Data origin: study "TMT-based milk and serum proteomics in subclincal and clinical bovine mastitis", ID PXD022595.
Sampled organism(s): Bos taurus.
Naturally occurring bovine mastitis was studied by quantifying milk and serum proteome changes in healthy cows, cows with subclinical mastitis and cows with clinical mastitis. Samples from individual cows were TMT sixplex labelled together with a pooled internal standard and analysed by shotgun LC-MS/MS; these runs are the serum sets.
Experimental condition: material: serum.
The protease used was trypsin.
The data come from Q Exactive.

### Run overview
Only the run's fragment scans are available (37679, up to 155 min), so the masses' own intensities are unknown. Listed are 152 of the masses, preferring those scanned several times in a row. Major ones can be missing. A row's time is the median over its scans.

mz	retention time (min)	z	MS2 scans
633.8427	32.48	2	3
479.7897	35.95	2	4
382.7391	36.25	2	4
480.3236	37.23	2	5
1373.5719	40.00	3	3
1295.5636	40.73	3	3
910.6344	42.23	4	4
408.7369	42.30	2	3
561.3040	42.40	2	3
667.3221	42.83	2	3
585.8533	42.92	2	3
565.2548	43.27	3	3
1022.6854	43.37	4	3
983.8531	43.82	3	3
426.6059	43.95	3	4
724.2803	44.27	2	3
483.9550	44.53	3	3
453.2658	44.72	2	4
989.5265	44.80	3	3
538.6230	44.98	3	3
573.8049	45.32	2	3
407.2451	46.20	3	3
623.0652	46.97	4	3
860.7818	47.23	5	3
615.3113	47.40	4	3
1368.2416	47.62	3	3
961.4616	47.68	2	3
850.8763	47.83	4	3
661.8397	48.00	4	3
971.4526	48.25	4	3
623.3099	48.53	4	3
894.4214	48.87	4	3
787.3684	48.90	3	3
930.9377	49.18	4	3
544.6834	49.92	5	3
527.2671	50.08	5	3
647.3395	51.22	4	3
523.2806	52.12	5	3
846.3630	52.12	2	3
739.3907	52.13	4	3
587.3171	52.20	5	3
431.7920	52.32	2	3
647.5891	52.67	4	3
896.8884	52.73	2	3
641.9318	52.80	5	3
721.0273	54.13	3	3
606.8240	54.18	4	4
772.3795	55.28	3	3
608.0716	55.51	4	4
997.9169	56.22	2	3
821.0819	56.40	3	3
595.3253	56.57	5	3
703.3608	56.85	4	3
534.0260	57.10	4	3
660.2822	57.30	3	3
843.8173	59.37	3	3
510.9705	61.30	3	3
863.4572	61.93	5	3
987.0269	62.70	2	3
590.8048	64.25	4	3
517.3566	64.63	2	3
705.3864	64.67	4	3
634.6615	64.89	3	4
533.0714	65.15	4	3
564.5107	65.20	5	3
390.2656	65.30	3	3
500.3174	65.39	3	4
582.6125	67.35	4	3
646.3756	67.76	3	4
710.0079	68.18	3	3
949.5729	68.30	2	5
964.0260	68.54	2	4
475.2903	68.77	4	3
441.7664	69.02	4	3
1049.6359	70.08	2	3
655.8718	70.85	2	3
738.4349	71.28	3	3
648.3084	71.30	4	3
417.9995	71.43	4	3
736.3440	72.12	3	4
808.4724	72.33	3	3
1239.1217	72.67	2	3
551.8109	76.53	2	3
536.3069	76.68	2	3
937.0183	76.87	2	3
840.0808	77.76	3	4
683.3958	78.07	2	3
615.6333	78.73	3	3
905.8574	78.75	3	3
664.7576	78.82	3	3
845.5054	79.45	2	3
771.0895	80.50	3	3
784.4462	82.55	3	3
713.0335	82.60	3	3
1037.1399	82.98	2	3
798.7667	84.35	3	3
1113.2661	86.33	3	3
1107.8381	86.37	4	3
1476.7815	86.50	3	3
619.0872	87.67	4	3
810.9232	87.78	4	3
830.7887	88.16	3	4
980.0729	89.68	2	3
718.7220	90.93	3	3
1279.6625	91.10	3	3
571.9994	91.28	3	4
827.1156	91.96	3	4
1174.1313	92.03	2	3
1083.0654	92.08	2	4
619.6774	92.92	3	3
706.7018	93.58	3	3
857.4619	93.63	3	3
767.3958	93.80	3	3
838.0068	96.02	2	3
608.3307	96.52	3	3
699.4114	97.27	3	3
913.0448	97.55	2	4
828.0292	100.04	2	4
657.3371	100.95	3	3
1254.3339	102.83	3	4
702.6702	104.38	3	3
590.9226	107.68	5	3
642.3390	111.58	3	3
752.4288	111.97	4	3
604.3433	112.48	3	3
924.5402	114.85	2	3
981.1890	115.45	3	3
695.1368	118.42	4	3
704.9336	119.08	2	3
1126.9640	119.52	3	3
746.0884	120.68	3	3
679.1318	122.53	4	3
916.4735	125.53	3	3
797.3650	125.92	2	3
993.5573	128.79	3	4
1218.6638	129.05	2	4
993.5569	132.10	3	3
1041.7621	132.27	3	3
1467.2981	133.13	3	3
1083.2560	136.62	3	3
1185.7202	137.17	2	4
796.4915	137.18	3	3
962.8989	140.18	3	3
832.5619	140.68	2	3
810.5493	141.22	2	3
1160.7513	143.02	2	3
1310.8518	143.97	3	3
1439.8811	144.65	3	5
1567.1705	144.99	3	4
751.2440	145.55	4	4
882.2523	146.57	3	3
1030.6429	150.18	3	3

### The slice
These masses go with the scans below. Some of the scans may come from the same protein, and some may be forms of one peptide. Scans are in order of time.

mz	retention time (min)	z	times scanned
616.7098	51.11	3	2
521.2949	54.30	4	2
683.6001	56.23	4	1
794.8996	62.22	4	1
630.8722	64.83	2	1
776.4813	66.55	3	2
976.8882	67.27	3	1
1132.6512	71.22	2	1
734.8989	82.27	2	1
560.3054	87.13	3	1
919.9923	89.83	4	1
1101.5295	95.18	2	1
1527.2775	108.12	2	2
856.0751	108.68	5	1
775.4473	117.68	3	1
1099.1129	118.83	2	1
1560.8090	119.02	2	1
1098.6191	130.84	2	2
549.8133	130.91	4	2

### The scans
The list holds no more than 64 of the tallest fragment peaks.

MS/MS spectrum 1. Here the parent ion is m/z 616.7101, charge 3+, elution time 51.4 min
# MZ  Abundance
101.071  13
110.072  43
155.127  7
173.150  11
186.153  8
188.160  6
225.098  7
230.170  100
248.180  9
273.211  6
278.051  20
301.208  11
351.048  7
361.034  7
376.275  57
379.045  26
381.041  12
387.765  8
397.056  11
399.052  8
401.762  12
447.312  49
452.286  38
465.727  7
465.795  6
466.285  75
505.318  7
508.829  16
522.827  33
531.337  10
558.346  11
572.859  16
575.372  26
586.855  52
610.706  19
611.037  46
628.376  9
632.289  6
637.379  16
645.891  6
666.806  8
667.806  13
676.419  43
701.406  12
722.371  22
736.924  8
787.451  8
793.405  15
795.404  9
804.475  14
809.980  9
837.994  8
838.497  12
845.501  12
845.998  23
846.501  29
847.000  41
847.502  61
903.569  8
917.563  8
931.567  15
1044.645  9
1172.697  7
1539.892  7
Assignments: 101.071: Q immonium | 230.170: intact tag | 273.211: a1 | 301.208: b1 | 376.275: y1 | 401.762: b4(2+) | 447.312: y2 | 466.285: b5(2+) | 522.827: b6(2+) | 558.346: y3-NH3 | 575.372: y3 | 586.855: b7(2+) | 610.706: parent-H2O(3+) | 611.037: parent-NH3(3+) | 628.376: b8-H2O(2+) | 637.379: b8(2+) | 676.419: y4 | 701.406: b9(2+) | 736.924: b10(2+) | 787.451: y5-NH3 | 804.475: y5 | 903.569: a5 | 917.563: y6 | 931.567: b5 | 1044.645: b6 | 1172.697: b7
Interpretation: (tmt)-AK(tmt)GSELQTQAK(tmt)
Probability correct: 99%
Could also be: none close
Source protein: Apolipoprotein A-II (APOA2, P81644)

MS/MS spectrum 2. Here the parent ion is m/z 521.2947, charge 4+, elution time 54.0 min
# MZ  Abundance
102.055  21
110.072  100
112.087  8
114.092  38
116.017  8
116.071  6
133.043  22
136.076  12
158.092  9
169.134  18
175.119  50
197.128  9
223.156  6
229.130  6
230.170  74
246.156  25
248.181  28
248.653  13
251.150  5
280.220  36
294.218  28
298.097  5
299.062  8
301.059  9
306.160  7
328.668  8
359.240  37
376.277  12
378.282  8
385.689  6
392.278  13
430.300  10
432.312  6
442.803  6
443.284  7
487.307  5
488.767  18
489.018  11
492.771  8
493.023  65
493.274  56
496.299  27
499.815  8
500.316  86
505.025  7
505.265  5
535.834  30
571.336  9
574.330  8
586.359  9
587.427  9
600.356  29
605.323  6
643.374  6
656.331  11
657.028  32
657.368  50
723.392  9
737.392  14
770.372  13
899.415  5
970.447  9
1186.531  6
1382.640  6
Assignments: 102.055: E immonium | 110.072: H immonium | 112.087: R-NH3 immonium | 133.043: C(cam) immonium | 136.076: Y immonium | 158.092: y1-NH3 | 175.119: y1 | 229.130: y2-NH3 | 230.170: intact tag | 246.156: y2 | 248.653: y4(2+) | 328.668: y5(2+) | 359.240: y3 | 496.299: y4 | 656.331: y5
Interpretation: (tmt)-RPVHEYK(tmt)GC(cam)HLAR isolated at M+1
Probability correct: 75%
Could also be: none close
Source protein: Inhibitor of carbonic anhydrase (INHCA, A0A3Q1MUV9), if the peptide is right

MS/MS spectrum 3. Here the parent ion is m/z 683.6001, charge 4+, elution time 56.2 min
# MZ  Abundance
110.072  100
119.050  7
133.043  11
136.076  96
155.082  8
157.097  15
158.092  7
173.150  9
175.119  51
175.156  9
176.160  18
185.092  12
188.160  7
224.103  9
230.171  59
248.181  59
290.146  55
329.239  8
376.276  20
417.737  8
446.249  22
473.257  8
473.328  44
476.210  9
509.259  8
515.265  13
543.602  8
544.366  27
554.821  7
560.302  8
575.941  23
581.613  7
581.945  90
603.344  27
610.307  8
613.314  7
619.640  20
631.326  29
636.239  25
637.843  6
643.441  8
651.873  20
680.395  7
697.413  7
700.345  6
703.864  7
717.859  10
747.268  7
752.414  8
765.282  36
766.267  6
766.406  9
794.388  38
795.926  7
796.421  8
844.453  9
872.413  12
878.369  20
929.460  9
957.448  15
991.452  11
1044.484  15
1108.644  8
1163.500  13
Assignments: 110.072: H immonium | 136.076: Y immonium | 230.171: intact tag | 376.276: y1 | 473.257: b2 | 473.328: y2 | 544.366: y3 | 554.821: y9(2+) | 603.344: y10(2+) | 613.314: b4-H2O | 631.326: b4 | 643.441: y4 | 651.873: y11(2+) | 752.414: y14(2+) | 794.388: b5 | 795.926: y15(2+) | 796.421: y15(2+) M+1 | 844.453: y16(2+) | 929.460: a6 | 957.448: b6 | 1044.484: b7 | 1108.644: y9
Interpretation: (tmt)-NEGTYYSPSGSGPPPSGSHVAPK(tmt)
Probability correct: 99%
Could also be: none close
Source protein: ferroxidase (CP, A0A3Q1NJB1)

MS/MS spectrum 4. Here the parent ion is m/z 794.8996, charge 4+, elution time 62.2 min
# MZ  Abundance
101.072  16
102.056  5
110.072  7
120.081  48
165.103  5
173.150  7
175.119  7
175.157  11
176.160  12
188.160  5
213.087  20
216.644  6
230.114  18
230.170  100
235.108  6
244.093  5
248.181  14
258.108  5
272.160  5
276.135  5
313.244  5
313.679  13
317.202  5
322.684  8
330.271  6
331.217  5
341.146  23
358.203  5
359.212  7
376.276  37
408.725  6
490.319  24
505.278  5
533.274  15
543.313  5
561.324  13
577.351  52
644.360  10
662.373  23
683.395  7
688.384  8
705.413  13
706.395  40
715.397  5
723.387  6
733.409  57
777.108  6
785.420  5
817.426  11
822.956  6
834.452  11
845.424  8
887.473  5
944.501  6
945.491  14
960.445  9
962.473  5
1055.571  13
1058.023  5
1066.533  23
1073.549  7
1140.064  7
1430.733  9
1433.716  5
Assignments: 101.072: Q immonium | 102.056: E immonium | 120.081: F immonium | 230.170: intact tag | 341.146: internal PDQ | 376.276: y1 | 408.725: y5-H2O(2+) | 490.319: y2 | 561.324: b3-CH4SO | 577.351: y3 | 662.373: b4-CH4SO | 688.384: y4-H2O | 706.395: y4 | 733.409: b5-CH4SO | 817.426: y5-NH3 | 834.452: y5 | 945.491: b7-CH4SO | 962.473: y12-NH3(2+) | 1073.549: b8-CH4SO
Interpretation: (tmt)-M(ox)FTTAPDQVDK(tmt)ENEDFQESNK(tmt)
Probability correct: 90%
Could also be: none close
Source protein: ferroxidase (CP, A0A3Q1NJB1)

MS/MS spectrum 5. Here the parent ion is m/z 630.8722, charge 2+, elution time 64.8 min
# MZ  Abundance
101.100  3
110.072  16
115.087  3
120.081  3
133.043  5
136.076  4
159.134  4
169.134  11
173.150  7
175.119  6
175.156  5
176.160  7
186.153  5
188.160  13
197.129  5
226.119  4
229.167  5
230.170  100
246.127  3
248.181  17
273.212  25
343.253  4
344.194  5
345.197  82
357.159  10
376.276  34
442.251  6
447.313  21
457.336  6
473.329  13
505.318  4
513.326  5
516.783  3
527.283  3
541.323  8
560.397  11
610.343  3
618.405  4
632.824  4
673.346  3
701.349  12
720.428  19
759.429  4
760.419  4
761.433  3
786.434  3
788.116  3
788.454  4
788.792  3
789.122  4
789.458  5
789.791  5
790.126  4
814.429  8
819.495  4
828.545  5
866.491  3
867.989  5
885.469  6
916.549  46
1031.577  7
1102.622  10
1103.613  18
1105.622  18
Assignments: 133.043: C(cam) immonium | 230.170: intact tag | 345.197: b1 | 357.159: internal PVC(cam) | 376.276: y1 | 442.251: b2 | 447.313: y2 | 513.326: a3 | 541.323: b3 | 560.397: y3 | 701.349: b4 | 720.428: y4 | 786.434: a5 | 814.429: b5 | 819.495: y5 | 885.469: b6 | 916.549: y6
Interpretation: (tmt)-DPVC(cam)LAK(tmt)
Probability correct: 99%
Could also be: none close
Source protein: ferroxidase (CP, A0A3Q1NJB1)

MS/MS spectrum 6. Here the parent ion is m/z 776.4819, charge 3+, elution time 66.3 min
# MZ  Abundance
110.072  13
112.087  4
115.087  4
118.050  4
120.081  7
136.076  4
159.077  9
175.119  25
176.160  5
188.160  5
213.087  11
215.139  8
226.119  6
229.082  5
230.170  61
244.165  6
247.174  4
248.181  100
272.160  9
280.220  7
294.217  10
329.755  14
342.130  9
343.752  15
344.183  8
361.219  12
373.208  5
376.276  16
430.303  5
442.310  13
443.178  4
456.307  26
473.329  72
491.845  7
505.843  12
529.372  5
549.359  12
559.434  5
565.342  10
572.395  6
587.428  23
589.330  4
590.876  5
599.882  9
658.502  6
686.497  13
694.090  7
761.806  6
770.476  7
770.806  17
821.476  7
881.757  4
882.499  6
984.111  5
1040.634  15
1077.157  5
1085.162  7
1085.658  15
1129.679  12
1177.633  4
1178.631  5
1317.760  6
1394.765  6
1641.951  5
Assignments: none made
Interpretation: none found

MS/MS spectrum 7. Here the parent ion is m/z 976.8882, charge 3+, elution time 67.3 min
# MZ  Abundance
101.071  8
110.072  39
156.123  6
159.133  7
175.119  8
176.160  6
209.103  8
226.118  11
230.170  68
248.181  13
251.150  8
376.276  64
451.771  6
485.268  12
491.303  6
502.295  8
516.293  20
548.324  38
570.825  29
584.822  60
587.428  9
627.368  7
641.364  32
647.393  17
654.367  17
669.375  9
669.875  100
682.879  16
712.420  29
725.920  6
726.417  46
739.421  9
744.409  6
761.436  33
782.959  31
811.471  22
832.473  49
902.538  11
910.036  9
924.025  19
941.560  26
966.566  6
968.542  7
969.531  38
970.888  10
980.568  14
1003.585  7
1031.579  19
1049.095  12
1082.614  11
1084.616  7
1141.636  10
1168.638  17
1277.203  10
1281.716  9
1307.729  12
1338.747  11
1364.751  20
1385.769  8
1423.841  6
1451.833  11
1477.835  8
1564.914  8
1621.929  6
Assignments: 101.071: Q immonium | 110.072: H immonium | 209.103: internal HA | 226.118: internal PQ | 230.170: intact tag | 251.150: internal HL | 376.276: y1 | 451.771: b4(2+) | 485.268: y7(2+) | 491.303: y2 | 516.293: b5(2+) | 548.324: y3 | 584.822: b6(2+) | 587.428: b1 | 641.364: b7(2+) | 647.393: y4 | 654.367: y10(2+) | 669.875: b8(2+) | 682.879: y11(2+) | 726.417: b9(2+) | 739.421: y12(2+) | 744.409: y5-NH3 | 761.436: y5 | 782.959: b10(2+) | 811.471: b11(2+) | 832.473: y6 | 902.538: b4 | 924.025: b13(2+) | 969.531: y7 | 970.888: parent-H2O(3+) | 980.568: b14(2+) | 1003.585: a5 | 1031.579: b5 | 1049.095: b15(2+) | 1082.614: y8 | 1084.616: b16(2+) | 1141.636: b17(2+) | 1168.638: b6 | 1277.203: b20(2+) | 1281.716: b7 | 1307.729: y10 | 1338.747: b8 | 1364.751: y11 | 1423.841: a9 | 1451.833: b9 | 1477.835: y12 | 1564.914: b10 | 1621.929: b11
Interpretation: (tmt)-K(tmt)GEEEHLGILGPQLHANVGDK(tmt)
Probability correct: 99%
Could also be: none close
Source protein: ferroxidase (CP, A0A3Q1NJB1)

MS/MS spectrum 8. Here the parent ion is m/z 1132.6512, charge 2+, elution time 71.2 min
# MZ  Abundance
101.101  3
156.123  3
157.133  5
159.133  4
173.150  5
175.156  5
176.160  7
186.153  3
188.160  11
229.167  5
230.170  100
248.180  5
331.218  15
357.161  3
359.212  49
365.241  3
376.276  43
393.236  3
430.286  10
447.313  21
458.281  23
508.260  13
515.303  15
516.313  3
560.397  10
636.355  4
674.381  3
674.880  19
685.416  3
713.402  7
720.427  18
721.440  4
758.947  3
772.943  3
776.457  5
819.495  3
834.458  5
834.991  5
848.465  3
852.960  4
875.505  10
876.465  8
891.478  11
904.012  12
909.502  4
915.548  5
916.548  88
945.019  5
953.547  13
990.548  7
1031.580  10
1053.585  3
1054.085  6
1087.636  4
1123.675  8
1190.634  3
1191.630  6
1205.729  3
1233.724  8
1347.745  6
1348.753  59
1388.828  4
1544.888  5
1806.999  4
Against scan 5, this peptide measures about 1003.56 Da heavier. Shared peaks include scan 5's y1, y2, y3, y4, y5 and y6. Moved by the same mass: that scan's b1 to 1348.753 (b8 here).
Assignments: 230.170: intact tag | 331.218: a1 | 357.161: internal PVC(cam) | 359.212: b1 | 376.276: y1 | 430.286: a2 | 447.313: y2 | 458.281: b2 | 515.303: b3 | 560.397: y3 | 636.355: internal YK(tmt)D | 674.880: b8(2+) | 713.402: b5 | 720.427: y4 | 772.943: b10(2+) | 776.457: y9(2+) | 819.495: y5 | 834.458: internal PTYK(tmt)D | 852.960: b11(2+) | 875.505: y11(2+) | 876.465: b6 | 904.012: y12(2+) | 909.502: b12(2+) | 916.548: y6 | 945.019: b13(2+) | 953.547: y13(2+) | 1031.580: y7 | 1205.729: a7 | 1233.724: b7 | 1348.753: b8 | 1388.828: y8
Interpretation: (tmt)-EVGPTYK(tmt)DPVC(cam)LAK(tmt)
Probability correct: 99%
Could also be: none close
Source protein: ferroxidase (CP, A0A3Q1NJB1)

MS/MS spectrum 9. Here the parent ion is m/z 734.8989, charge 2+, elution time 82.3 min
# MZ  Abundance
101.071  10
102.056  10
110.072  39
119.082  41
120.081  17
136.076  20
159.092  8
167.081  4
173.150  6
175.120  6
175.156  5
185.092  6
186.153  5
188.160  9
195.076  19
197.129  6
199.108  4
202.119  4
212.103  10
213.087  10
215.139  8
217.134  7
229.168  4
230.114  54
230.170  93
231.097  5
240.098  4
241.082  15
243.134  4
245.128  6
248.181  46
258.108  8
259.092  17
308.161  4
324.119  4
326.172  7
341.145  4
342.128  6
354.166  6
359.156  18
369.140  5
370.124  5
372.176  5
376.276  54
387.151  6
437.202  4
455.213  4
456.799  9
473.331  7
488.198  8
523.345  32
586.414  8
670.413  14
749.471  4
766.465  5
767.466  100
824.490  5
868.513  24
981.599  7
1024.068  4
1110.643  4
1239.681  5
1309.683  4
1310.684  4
Assignments: 101.071: Q immonium | 102.056: E immonium | 120.081: F immonium | 197.129: internal LT-H2O | 199.108: internal TP | 202.119: a2 | 212.103: b2-H2O | 213.087: b2-NH3 | 215.139: internal LT | 217.134: internal PF-CO | 230.114: b2 | 230.170: intact tag | 231.097: internal EE-CO | 240.098: internal QE-H2O | 241.082: internal EE-H2O | 243.134: internal EL | 245.128: internal PF | 258.108: internal QE | 259.092: internal EE | 341.145: b3-H2O | 342.128: b3-NH3 | 354.166: internal EEL-H2O | 359.156: b3 | 369.140: internal QEE-H2O | 372.176: internal EEL | 376.276: y1 | 387.151: internal QEE | 488.198: b4 | 523.345: y2 | 670.413: y3 | 767.466: y4 | 868.513: y5 | 981.599: y6 | 1110.643: y7 | 1239.681: y8
Interpretation: TQEELTPFFK(tmt)
Probability correct: 99%
Could also be: none close
Source protein: Apolipoprotein A-II (APOA2, P81644)

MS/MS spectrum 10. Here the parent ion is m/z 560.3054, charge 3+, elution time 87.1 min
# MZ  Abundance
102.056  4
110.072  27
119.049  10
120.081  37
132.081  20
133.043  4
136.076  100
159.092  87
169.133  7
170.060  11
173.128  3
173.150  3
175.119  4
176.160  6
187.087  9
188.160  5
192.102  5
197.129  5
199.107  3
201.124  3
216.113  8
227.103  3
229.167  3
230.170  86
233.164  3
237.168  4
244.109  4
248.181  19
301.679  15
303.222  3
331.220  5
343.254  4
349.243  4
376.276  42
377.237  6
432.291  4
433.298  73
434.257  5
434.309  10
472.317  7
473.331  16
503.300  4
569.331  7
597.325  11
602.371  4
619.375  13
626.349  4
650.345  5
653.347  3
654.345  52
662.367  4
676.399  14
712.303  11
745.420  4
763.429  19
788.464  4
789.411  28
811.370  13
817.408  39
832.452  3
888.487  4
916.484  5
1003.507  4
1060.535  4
Assignments: 120.081: F immonium | 136.076: Y immonium | 159.092: W immonium | 216.113: internal GW-CO | 230.170: intact tag | 244.109: internal GW | 301.679: y3-NH3(2+) | 349.243: a1 | 376.276: y1 | 377.237: b1 | 433.298: y2 | 434.257: b2 | 569.331: a3 | 597.325: b3 | 619.375: y3 | 626.349: a4 | 654.345: b4 | 676.399: y4 | 745.420: y5-H2O | 763.429: y5 | 789.411: a5 | 817.408: b5 | 888.487: a6 | 916.484: b6 | 1003.507: b7 | 1060.535: b8
Interpretation: (tmt)-FGYGYVSGWGK(tmt)
Probability correct: 99%
Could also be: none close
Source protein: Coagulation factor IX (F9, P00741)

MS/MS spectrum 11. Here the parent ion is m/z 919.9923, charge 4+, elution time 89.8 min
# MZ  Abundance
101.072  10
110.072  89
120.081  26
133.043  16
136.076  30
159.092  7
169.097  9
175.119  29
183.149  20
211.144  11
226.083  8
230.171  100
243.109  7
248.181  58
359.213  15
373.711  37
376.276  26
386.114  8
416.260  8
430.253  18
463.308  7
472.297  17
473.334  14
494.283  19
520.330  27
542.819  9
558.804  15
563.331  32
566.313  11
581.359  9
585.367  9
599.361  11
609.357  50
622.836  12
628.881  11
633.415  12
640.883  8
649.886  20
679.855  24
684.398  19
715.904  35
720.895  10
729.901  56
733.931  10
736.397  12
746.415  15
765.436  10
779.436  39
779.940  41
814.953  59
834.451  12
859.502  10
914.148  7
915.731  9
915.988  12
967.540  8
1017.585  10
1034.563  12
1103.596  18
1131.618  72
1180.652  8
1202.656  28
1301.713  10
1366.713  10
Assignments: 101.072: Q immonium | 110.072: H immonium | 120.081: F immonium | 136.076: Y immonium | 230.171: intact tag | 243.109: internal QN | 359.213: b1 | 373.711: b4(2+) | 376.276: y1 | 430.253: b5(2+) | 463.308: y2 | 472.297: b2 | 494.283: b6(2+) | 520.330: y3 | 558.804: b7(2+) | 581.359: a3 | 609.357: b3 | 622.836: b8(2+) | 633.415: y4 | 679.855: b9(2+) | 736.397: b10(2+) | 746.415: b4 | 859.502: b5 | 967.540: y12(2+) | 1103.596: y15(2+)
Interpretation: (tmt)-ELHHLQEQNLSNAFLDK(tmt)EEFYIGSK(tmt)
Probability correct: 99%
Could also be: none close
Source protein: ferroxidase (CP, A0A3Q1NJB1)
Apparently also in the isolation window: (tmt)-VLRPGSSASLTC(cam)VAPLSGVDFQLR [z=3] - 175.119: y1 | 416.260: y3 | 563.331: y4 | 834.451: y7 | 1034.563: y9 | 1131.618: y10 | 1202.656: y11

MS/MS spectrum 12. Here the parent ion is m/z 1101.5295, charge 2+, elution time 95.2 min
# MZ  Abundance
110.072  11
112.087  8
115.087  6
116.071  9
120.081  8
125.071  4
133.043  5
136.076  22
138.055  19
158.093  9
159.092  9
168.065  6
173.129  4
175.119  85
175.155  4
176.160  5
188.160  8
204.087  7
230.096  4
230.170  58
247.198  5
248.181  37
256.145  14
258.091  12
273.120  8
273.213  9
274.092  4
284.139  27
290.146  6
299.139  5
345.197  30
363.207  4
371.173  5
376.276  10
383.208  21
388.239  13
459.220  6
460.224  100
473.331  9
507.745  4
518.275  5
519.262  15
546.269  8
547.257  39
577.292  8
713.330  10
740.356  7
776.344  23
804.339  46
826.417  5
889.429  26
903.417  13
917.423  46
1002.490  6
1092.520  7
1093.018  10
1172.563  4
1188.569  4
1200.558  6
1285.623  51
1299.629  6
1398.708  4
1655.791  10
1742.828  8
Assignments: 112.087: R-NH3 immonium | 133.043: C(cam) immonium | 136.076: Y immonium | 158.093: y1-NH3 | 159.092: W immonium | 175.119: y1 | 230.096: internal PC(cam)-CO | 230.170: intact tag | 256.145: internal PW-CO | 258.091: internal PC(cam) | 273.120: y2-NH3 | 284.139: internal PW | 290.146: y2 | 345.197: b1 | 371.173: internal PC(cam)I | 383.208: internal PWV | 460.224: b2 | 519.262: a3 | 546.269: internal PWVY | 547.257: b3 | 577.292: y5 | 740.356: y6 | 776.344: a5 | 804.339: b5 | 889.429: a6 | 903.417: y7 | 917.423: b6 | 1002.490: y8 | 1092.520: parent-H2O(2+) | 1093.018: parent-NH3(2+) | 1172.563: a8 | 1188.569: y9 | 1200.558: b8 | 1285.623: y10 | 1299.629: b9 | 1398.708: y11 | 1655.791: y13 | 1742.828: y14
Interpretation: (tmt)-DDSPC(cam)IPWVYYSTVDR
Probability correct: 90%
Could also be: none close
Source protein: ferroxidase (CP, A0A3Q1NJB1)

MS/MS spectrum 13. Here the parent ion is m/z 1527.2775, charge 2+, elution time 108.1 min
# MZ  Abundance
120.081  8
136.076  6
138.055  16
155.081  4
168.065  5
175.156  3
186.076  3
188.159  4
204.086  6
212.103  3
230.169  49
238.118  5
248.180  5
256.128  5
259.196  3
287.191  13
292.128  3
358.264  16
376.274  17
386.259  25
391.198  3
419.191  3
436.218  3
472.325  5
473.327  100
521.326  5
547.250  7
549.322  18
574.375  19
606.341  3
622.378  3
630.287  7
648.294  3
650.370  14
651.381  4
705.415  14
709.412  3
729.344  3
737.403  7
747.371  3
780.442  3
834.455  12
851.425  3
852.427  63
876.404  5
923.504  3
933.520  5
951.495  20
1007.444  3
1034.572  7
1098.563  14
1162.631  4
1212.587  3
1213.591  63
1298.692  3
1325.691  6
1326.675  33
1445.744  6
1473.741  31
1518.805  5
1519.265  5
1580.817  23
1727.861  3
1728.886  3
Assignments: 120.081: F immonium | 136.076: Y immonium | 155.081: internal PG | 230.169: intact tag | 238.118: internal PGT-H2O | 256.128: internal PGT | 259.196: a1 | 287.191: b1 | 292.128: internal YQ | 358.264: a2 | 376.274: y1 | 386.259: b2 | 419.191: internal PGTY | 473.327: y2 | 521.326: a3 | 547.250: internal PGTYQ | 549.322: b3 | 574.375: y3 | 622.378: a4 | 648.294: internal PGTYQT | 650.370: b4 | 705.415: y4 | 737.403: b5 | 834.455: y5 | 852.427: b6 | 923.504: a7 | 933.520: y6 | 951.495: b7 | 1034.572: y7 | 1098.563: b8 | 1162.631: y8 | 1213.591: b9 | 1325.691: y9 | 1326.675: b10 | 1445.744: a11 | 1473.741: b11 | 1580.817: y12
Interpretation: (tmt)-GVYTSDVFDLFPGTYQTVEMTPK(tmt)
Probability correct: 99%
Could also be: none close
Source protein: ferroxidase (CP, A0A3Q1NJB1)

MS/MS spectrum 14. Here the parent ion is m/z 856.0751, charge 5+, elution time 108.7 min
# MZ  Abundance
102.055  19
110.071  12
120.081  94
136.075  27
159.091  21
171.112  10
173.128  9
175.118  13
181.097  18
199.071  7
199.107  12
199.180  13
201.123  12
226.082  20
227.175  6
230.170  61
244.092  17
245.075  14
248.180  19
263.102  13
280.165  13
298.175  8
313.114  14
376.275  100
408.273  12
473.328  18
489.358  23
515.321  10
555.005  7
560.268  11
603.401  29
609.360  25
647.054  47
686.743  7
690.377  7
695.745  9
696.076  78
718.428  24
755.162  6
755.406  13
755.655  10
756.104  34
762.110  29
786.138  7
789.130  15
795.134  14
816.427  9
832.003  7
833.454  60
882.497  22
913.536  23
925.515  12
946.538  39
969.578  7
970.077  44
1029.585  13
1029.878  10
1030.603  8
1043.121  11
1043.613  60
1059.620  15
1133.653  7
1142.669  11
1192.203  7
Assignments: 102.055: E immonium | 120.081: F immonium | 136.075: Y immonium | 171.112: internal PT-CO | 173.128: internal TV-CO | 181.097: internal PT-H2O | 199.107: internal PT | 199.180: internal LL-CO | 201.123: internal TV | 226.082: internal EN-H2O | 227.175: internal LL | 230.170: intact tag | 244.092: internal EN | 245.075: internal DE | 263.102: internal FD | 280.165: internal PTV-H2O | 298.175: internal PTV | 376.275: y1 | 408.273: b3(2+) | 489.358: y2 | 515.321: b5(2+) | 555.005: b8(3+) | 560.268: internal PTVFD | 603.401: y3 | 609.360: b9(3+) | 647.054: b10(3+) | 696.076: b11(3+) | 718.428: y4 | 762.110: b13(3+) | 795.134: b14(3+) | 832.003: b8(2+) | 833.454: y5 | 882.497: b16(3+) | 913.536: b9(2+) | 925.515: b17(3+) | 946.538: y6 | 970.077: b10(2+) | 1043.613: b11(2+) | 1059.620: y7 | 1133.653: b13-H2O(2+) | 1142.669: b13(2+) | 1192.203: b14(2+)
Interpretation: (tmt)-LK(tmt)DVDK(tmt)EFYLFPTVFDENESLLLDDNIK(tmt)
Probability correct: 99%
Could also be: none close
Source protein: ferroxidase (CP, A0A3Q1NJB1)

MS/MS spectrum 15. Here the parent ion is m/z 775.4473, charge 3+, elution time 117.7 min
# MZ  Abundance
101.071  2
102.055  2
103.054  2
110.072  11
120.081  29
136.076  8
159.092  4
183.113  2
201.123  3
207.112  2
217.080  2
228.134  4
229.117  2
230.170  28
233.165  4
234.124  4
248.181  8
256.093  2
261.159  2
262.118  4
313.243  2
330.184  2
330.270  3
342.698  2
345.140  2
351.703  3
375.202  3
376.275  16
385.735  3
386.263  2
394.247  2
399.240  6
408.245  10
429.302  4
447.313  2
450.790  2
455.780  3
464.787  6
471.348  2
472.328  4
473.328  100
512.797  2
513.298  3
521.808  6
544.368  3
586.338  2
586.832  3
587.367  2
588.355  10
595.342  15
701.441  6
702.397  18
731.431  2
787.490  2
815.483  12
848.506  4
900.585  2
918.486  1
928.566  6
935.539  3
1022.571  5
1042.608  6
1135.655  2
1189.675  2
Assignments: 120.081: F immonium | 183.113: internal LS-H2O | 201.123: internal LS | 217.080: internal TD | 228.134: internal LN | 229.117: internal DL | 230.170: intact tag | 233.165: internal FL-CO | 234.124: internal NF-CO | 261.159: internal FL | 262.118: internal NF | 330.270: a1 | 342.698: b5-H2O(2+) | 345.140: internal AGTD | 351.703: b5(2+) | 375.202: internal LNF | 376.275: y1 | 399.240: b6-H2O(2+) | 408.245: b6(2+) | 429.302: b2 | 455.780: b7-H2O(2+) | 464.787: b7(2+) | 473.328: y2 | 512.797: b8-H2O(2+) | 513.298: b8-NH3(2+) | 521.808: b8(2+) | 586.338: b9-H2O(2+) | 586.832: b9-NH3(2+) | 587.367: b4 | 588.355: y3 | 595.342: b9(2+) | 701.441: y4 | 702.397: b5 | 787.490: a6 | 815.483: b6 | 848.506: y5 | 928.566: b7 | 935.539: y6 | 1022.571: y7 | 1042.608: b8 | 1135.655: y8 | 1189.675: b9
Interpretation: K(tmt)AGTDLLNFLSSFIDPK(tmt)
Probability correct: 95%
Could also be: none close
Source protein: Apolipoprotein A-II (APOA2, P81644)

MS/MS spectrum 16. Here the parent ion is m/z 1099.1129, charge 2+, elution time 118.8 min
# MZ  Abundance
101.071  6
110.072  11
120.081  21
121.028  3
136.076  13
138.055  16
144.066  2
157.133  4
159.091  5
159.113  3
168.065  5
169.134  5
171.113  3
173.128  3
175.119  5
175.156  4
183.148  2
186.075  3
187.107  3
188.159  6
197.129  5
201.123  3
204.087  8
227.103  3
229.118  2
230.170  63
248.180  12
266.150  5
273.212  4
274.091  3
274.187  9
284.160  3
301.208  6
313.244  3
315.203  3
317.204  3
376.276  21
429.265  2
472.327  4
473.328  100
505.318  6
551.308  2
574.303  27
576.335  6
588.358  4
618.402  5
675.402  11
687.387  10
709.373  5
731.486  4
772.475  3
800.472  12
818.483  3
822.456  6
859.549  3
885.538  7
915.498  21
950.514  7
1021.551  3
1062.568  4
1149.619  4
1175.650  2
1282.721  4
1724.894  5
Relative to scan 15, the neutral mass is about 127.11 Da lighter. Shared peaks include scan 15's y1, y2 and y3. Moved by the same mass: scan 15's b8 to 915.498 (b7 here), b9 to 1062.568 (b8 here).
Assignments: 120.081: F immonium | 173.128: internal LS-CO | 201.123: internal LS | 229.118: internal DL | 230.170: intact tag | 273.212: a1 | 301.208: b1 | 376.276: y1 | 473.328: y2 | 574.303: b4 | 588.358: y3 | 687.387: b5 | 772.475: a6 | 800.472: b6 | 915.498: b7 | 1062.568: b8 | 1175.650: b9 | 1282.721: y9 | 1724.894: b14
Interpretation: (tmt)-AGTDLLN(deam)FLSSFIDPK(tmt)
Probability correct: 99%
Could also be: none close
Source protein: Apolipoprotein A-II (APOA2, P81644)

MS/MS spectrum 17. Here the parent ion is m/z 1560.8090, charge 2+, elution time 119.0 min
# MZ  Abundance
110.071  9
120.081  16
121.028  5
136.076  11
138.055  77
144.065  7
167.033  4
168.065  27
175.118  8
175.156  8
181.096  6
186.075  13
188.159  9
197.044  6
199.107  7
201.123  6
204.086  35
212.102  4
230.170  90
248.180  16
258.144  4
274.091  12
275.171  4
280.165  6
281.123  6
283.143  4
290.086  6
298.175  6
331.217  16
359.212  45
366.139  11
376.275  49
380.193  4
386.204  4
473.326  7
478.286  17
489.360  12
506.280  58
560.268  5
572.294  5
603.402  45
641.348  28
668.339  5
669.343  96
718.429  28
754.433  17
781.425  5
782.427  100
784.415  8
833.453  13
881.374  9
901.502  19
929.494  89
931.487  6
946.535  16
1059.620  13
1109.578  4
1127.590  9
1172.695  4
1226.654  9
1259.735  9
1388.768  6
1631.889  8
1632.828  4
Relative to scan 14, the neutral mass is about 1155.74 Da lighter. The peaks in common include scan 14's y1, y2, y3, y4, y5, y6 and y7.
Assignments: 120.081: F immonium | 136.076: Y immonium | 181.096: internal PT-H2O | 199.107: internal PT | 201.123: internal TV | 230.170: intact tag | 280.165: internal PTV-H2O | 298.175: internal PTV | 331.217: a1 | 359.212: b1 | 376.275: y1 | 478.286: a2 | 489.360: y2 | 506.280: b2 | 560.268: internal PTVFD | 603.402: y3 | 641.348: a3 | 669.343: b3 | 718.429: y4 | 754.433: a4 | 782.427: b4 | 833.453: y5 | 901.502: a5 | 929.494: b5 | 946.535: y6 | 1059.620: y7 | 1109.578: b7-H2O | 1127.590: b7 | 1172.695: y8 | 1226.654: b8 | 1259.735: y9 | 1388.768: y10
Interpretation: (tmt)-EFYLFPTVFDEN(deam)ESLLLDDNIK(tmt)
Probability correct: 60%
Could also be: (tmt)-EFYLFPTVFDENESLLLDDNIK(tmt) isolated at M+1 - 30%
Source protein: ferroxidase (CP, A0A3Q1NJB1)

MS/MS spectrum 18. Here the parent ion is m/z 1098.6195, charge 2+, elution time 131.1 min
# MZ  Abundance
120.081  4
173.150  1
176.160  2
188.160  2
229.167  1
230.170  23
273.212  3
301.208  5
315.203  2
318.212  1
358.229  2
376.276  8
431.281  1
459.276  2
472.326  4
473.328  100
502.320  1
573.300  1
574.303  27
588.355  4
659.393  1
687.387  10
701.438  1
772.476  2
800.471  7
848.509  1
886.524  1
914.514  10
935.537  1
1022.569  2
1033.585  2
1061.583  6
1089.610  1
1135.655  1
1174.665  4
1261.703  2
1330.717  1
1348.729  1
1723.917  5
Against scan 16, this peptide measures about 0.99 Da lighter. Shared peaks include scan 16's b1, b4, b5, b6, y1, y2 and y3. Shifted by that mass: scan 16's b7 to 914.514, b8 to 1061.583, b9 to 1174.665, b14 to 1723.917.
Assignments: 120.081: F immonium | 230.170: intact tag | 273.212: a1 | 301.208: b1 | 358.229: b2 | 376.276: y1 | 431.281: a3 | 459.276: b3 | 473.328: y2 | 574.303: b4 | 588.355: y3 | 659.393: a5 | 687.387: b5 | 701.438: y4 | 772.476: a6 | 800.471: b6 | 848.509: y5 | 886.524: a7 | 914.514: b7 | 935.537: y6 | 1022.569: y7 | 1033.585: a8 | 1061.583: b8 | 1089.610: parent-H2O(2+) | 1135.655: y8 | 1174.665: b9 | 1261.703: b10 | 1330.717: b11-H2O | 1348.729: b11 | 1723.917: b14
Interpretation: (tmt)-AGTDLLNFLSSFIDPK(tmt)
Probability correct: 99%
Could also be: none close
Source protein: Apolipoprotein A-II (APOA2, P81644)

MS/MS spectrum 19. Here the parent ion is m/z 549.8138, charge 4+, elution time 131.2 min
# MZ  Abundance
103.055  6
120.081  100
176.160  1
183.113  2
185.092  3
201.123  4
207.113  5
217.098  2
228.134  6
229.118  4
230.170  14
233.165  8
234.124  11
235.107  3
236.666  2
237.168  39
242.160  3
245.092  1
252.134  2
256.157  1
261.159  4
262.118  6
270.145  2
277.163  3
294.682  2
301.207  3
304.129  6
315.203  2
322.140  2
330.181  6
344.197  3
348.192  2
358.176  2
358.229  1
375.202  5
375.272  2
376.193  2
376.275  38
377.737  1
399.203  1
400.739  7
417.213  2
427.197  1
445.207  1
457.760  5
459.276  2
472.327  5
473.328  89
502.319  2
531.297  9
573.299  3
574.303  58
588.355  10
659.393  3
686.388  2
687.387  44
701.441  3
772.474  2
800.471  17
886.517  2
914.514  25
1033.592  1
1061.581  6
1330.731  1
Same neutral mass as scan 18, in a different charge state and at about the same time. Shared peaks include scan 18's b5, b6, b7, b8, y1, y2, y3 and y4.
Assignments: 120.081: F immonium | 183.113: internal LS-H2O | 201.123: internal LS | 207.113: internal SF-CO | 217.098: internal SF-H2O | 228.134: internal LN | 229.118: internal DL | 230.170: intact tag | 233.165: internal FL-CO | 234.124: internal NF-CO | 235.107: internal SF | 237.168: y2(2+) | 261.159: internal FL | 262.118: internal NF | 294.682: y3(2+) | 301.207: b1 | 304.129: internal SSF-H2O | 322.140: internal SSF | 330.181: internal FLS-H2O | 348.192: internal FLS | 358.229: b2 | 375.202: internal LNF | 376.275: y1 | 459.276: b3 | 473.328: y2 | 574.303: b4 | 588.355: y3 | 659.393: a5 | 687.387: b5 | 701.441: y4 | 772.474: a6 | 800.471: b6 | 886.517: a7 | 914.514: b7 | 1033.592: a8 | 1061.581: b8 | 1330.731: b11-H2O
Interpretation: (tmt)-AGTDLLNFLSSFIDPK(tmt)
Probability correct: 99%
Could also be: none close
Source protein: Apolipoprotein A-II (APOA2, P81644)

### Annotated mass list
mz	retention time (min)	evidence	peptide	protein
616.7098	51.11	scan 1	(tmt)-AK(tmt)GSELQTQAK(tmt)	APOA2
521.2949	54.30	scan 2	(tmt)-RPVHEYK(tmt)GC(cam)HLAR isolated at M+1 (uncertain)	INHCA, if the peptide is right
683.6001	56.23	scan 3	(tmt)-NEGTYYSPSGSGPPPSGSHVAPK(tmt)	ferroxidase (A0A3Q1NJB1)
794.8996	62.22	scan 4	(tmt)-M(ox)FTTAPDQVDK(tmt)ENEDFQESNK(tmt)	ferroxidase (A0A3Q1NJB1)
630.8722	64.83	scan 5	(tmt)-DPVC(cam)LAK(tmt)	ferroxidase (A0A3Q1NJB1)
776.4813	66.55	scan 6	no label	-
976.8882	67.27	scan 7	(tmt)-K(tmt)GEEEHLGILGPQLHANVGDK(tmt)	ferroxidase (A0A3Q1NJB1)
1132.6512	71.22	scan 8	(tmt)-EVGPTYK(tmt)DPVC(cam)LAK(tmt)	ferroxidase (A0A3Q1NJB1)
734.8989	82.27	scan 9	TQEELTPFFK(tmt)	APOA2
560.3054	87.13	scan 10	(tmt)-FGYGYVSGWGK(tmt)	F9
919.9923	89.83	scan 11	(tmt)-ELHHLQEQNLSNAFLDK(tmt)EEFYIGSK(tmt)	ferroxidase (A0A3Q1NJB1)
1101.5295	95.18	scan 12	(tmt)-DDSPC(cam)IPWVYYSTVDR	ferroxidase (A0A3Q1NJB1)
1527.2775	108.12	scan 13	(tmt)-GVYTSDVFDLFPGTYQTVEMTPK(tmt)	ferroxidase (A0A3Q1NJB1)
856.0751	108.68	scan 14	(tmt)-LK(tmt)DVDK(tmt)EFYLFPTVFDENESLLLDDNIK(tmt)	ferroxidase (A0A3Q1NJB1)
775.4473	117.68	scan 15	K(tmt)AGTDLLNFLSSFIDPK(tmt)	APOA2
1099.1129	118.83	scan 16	(tmt)-AGTDLLN(deam)FLSSFIDPK(tmt)	APOA2
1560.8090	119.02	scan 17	(tmt)-EFYLFPTVFDEN(deam)ESLLLDDNIK(tmt) (uncertain)	ferroxidase (A0A3Q1NJB1)
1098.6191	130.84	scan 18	(tmt)-AGTDLLNFLSSFIDPK(tmt)	APOA2
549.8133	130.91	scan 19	(tmt)-AGTDLLNFLSSFIDPK(tmt)	APOA2

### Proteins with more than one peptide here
- Scans 1, 9, 15, 16, 18 and 19: 4 peptides of Apolipoprotein A-II (APOA2, P81644). These scans cover residues 52-62 and 68-94 of its 100 residues.
- Scans 3, 4, 5, 7, 8, 11, 12, 13, 14 and 17: 10 peptides of ferroxidase (CP, A0A3Q1NJB1). These scans cover residues 485-507, 519-532, 566-614, 749-773, 794-814, 865-880 and 1004-1026 of its 1060 residues.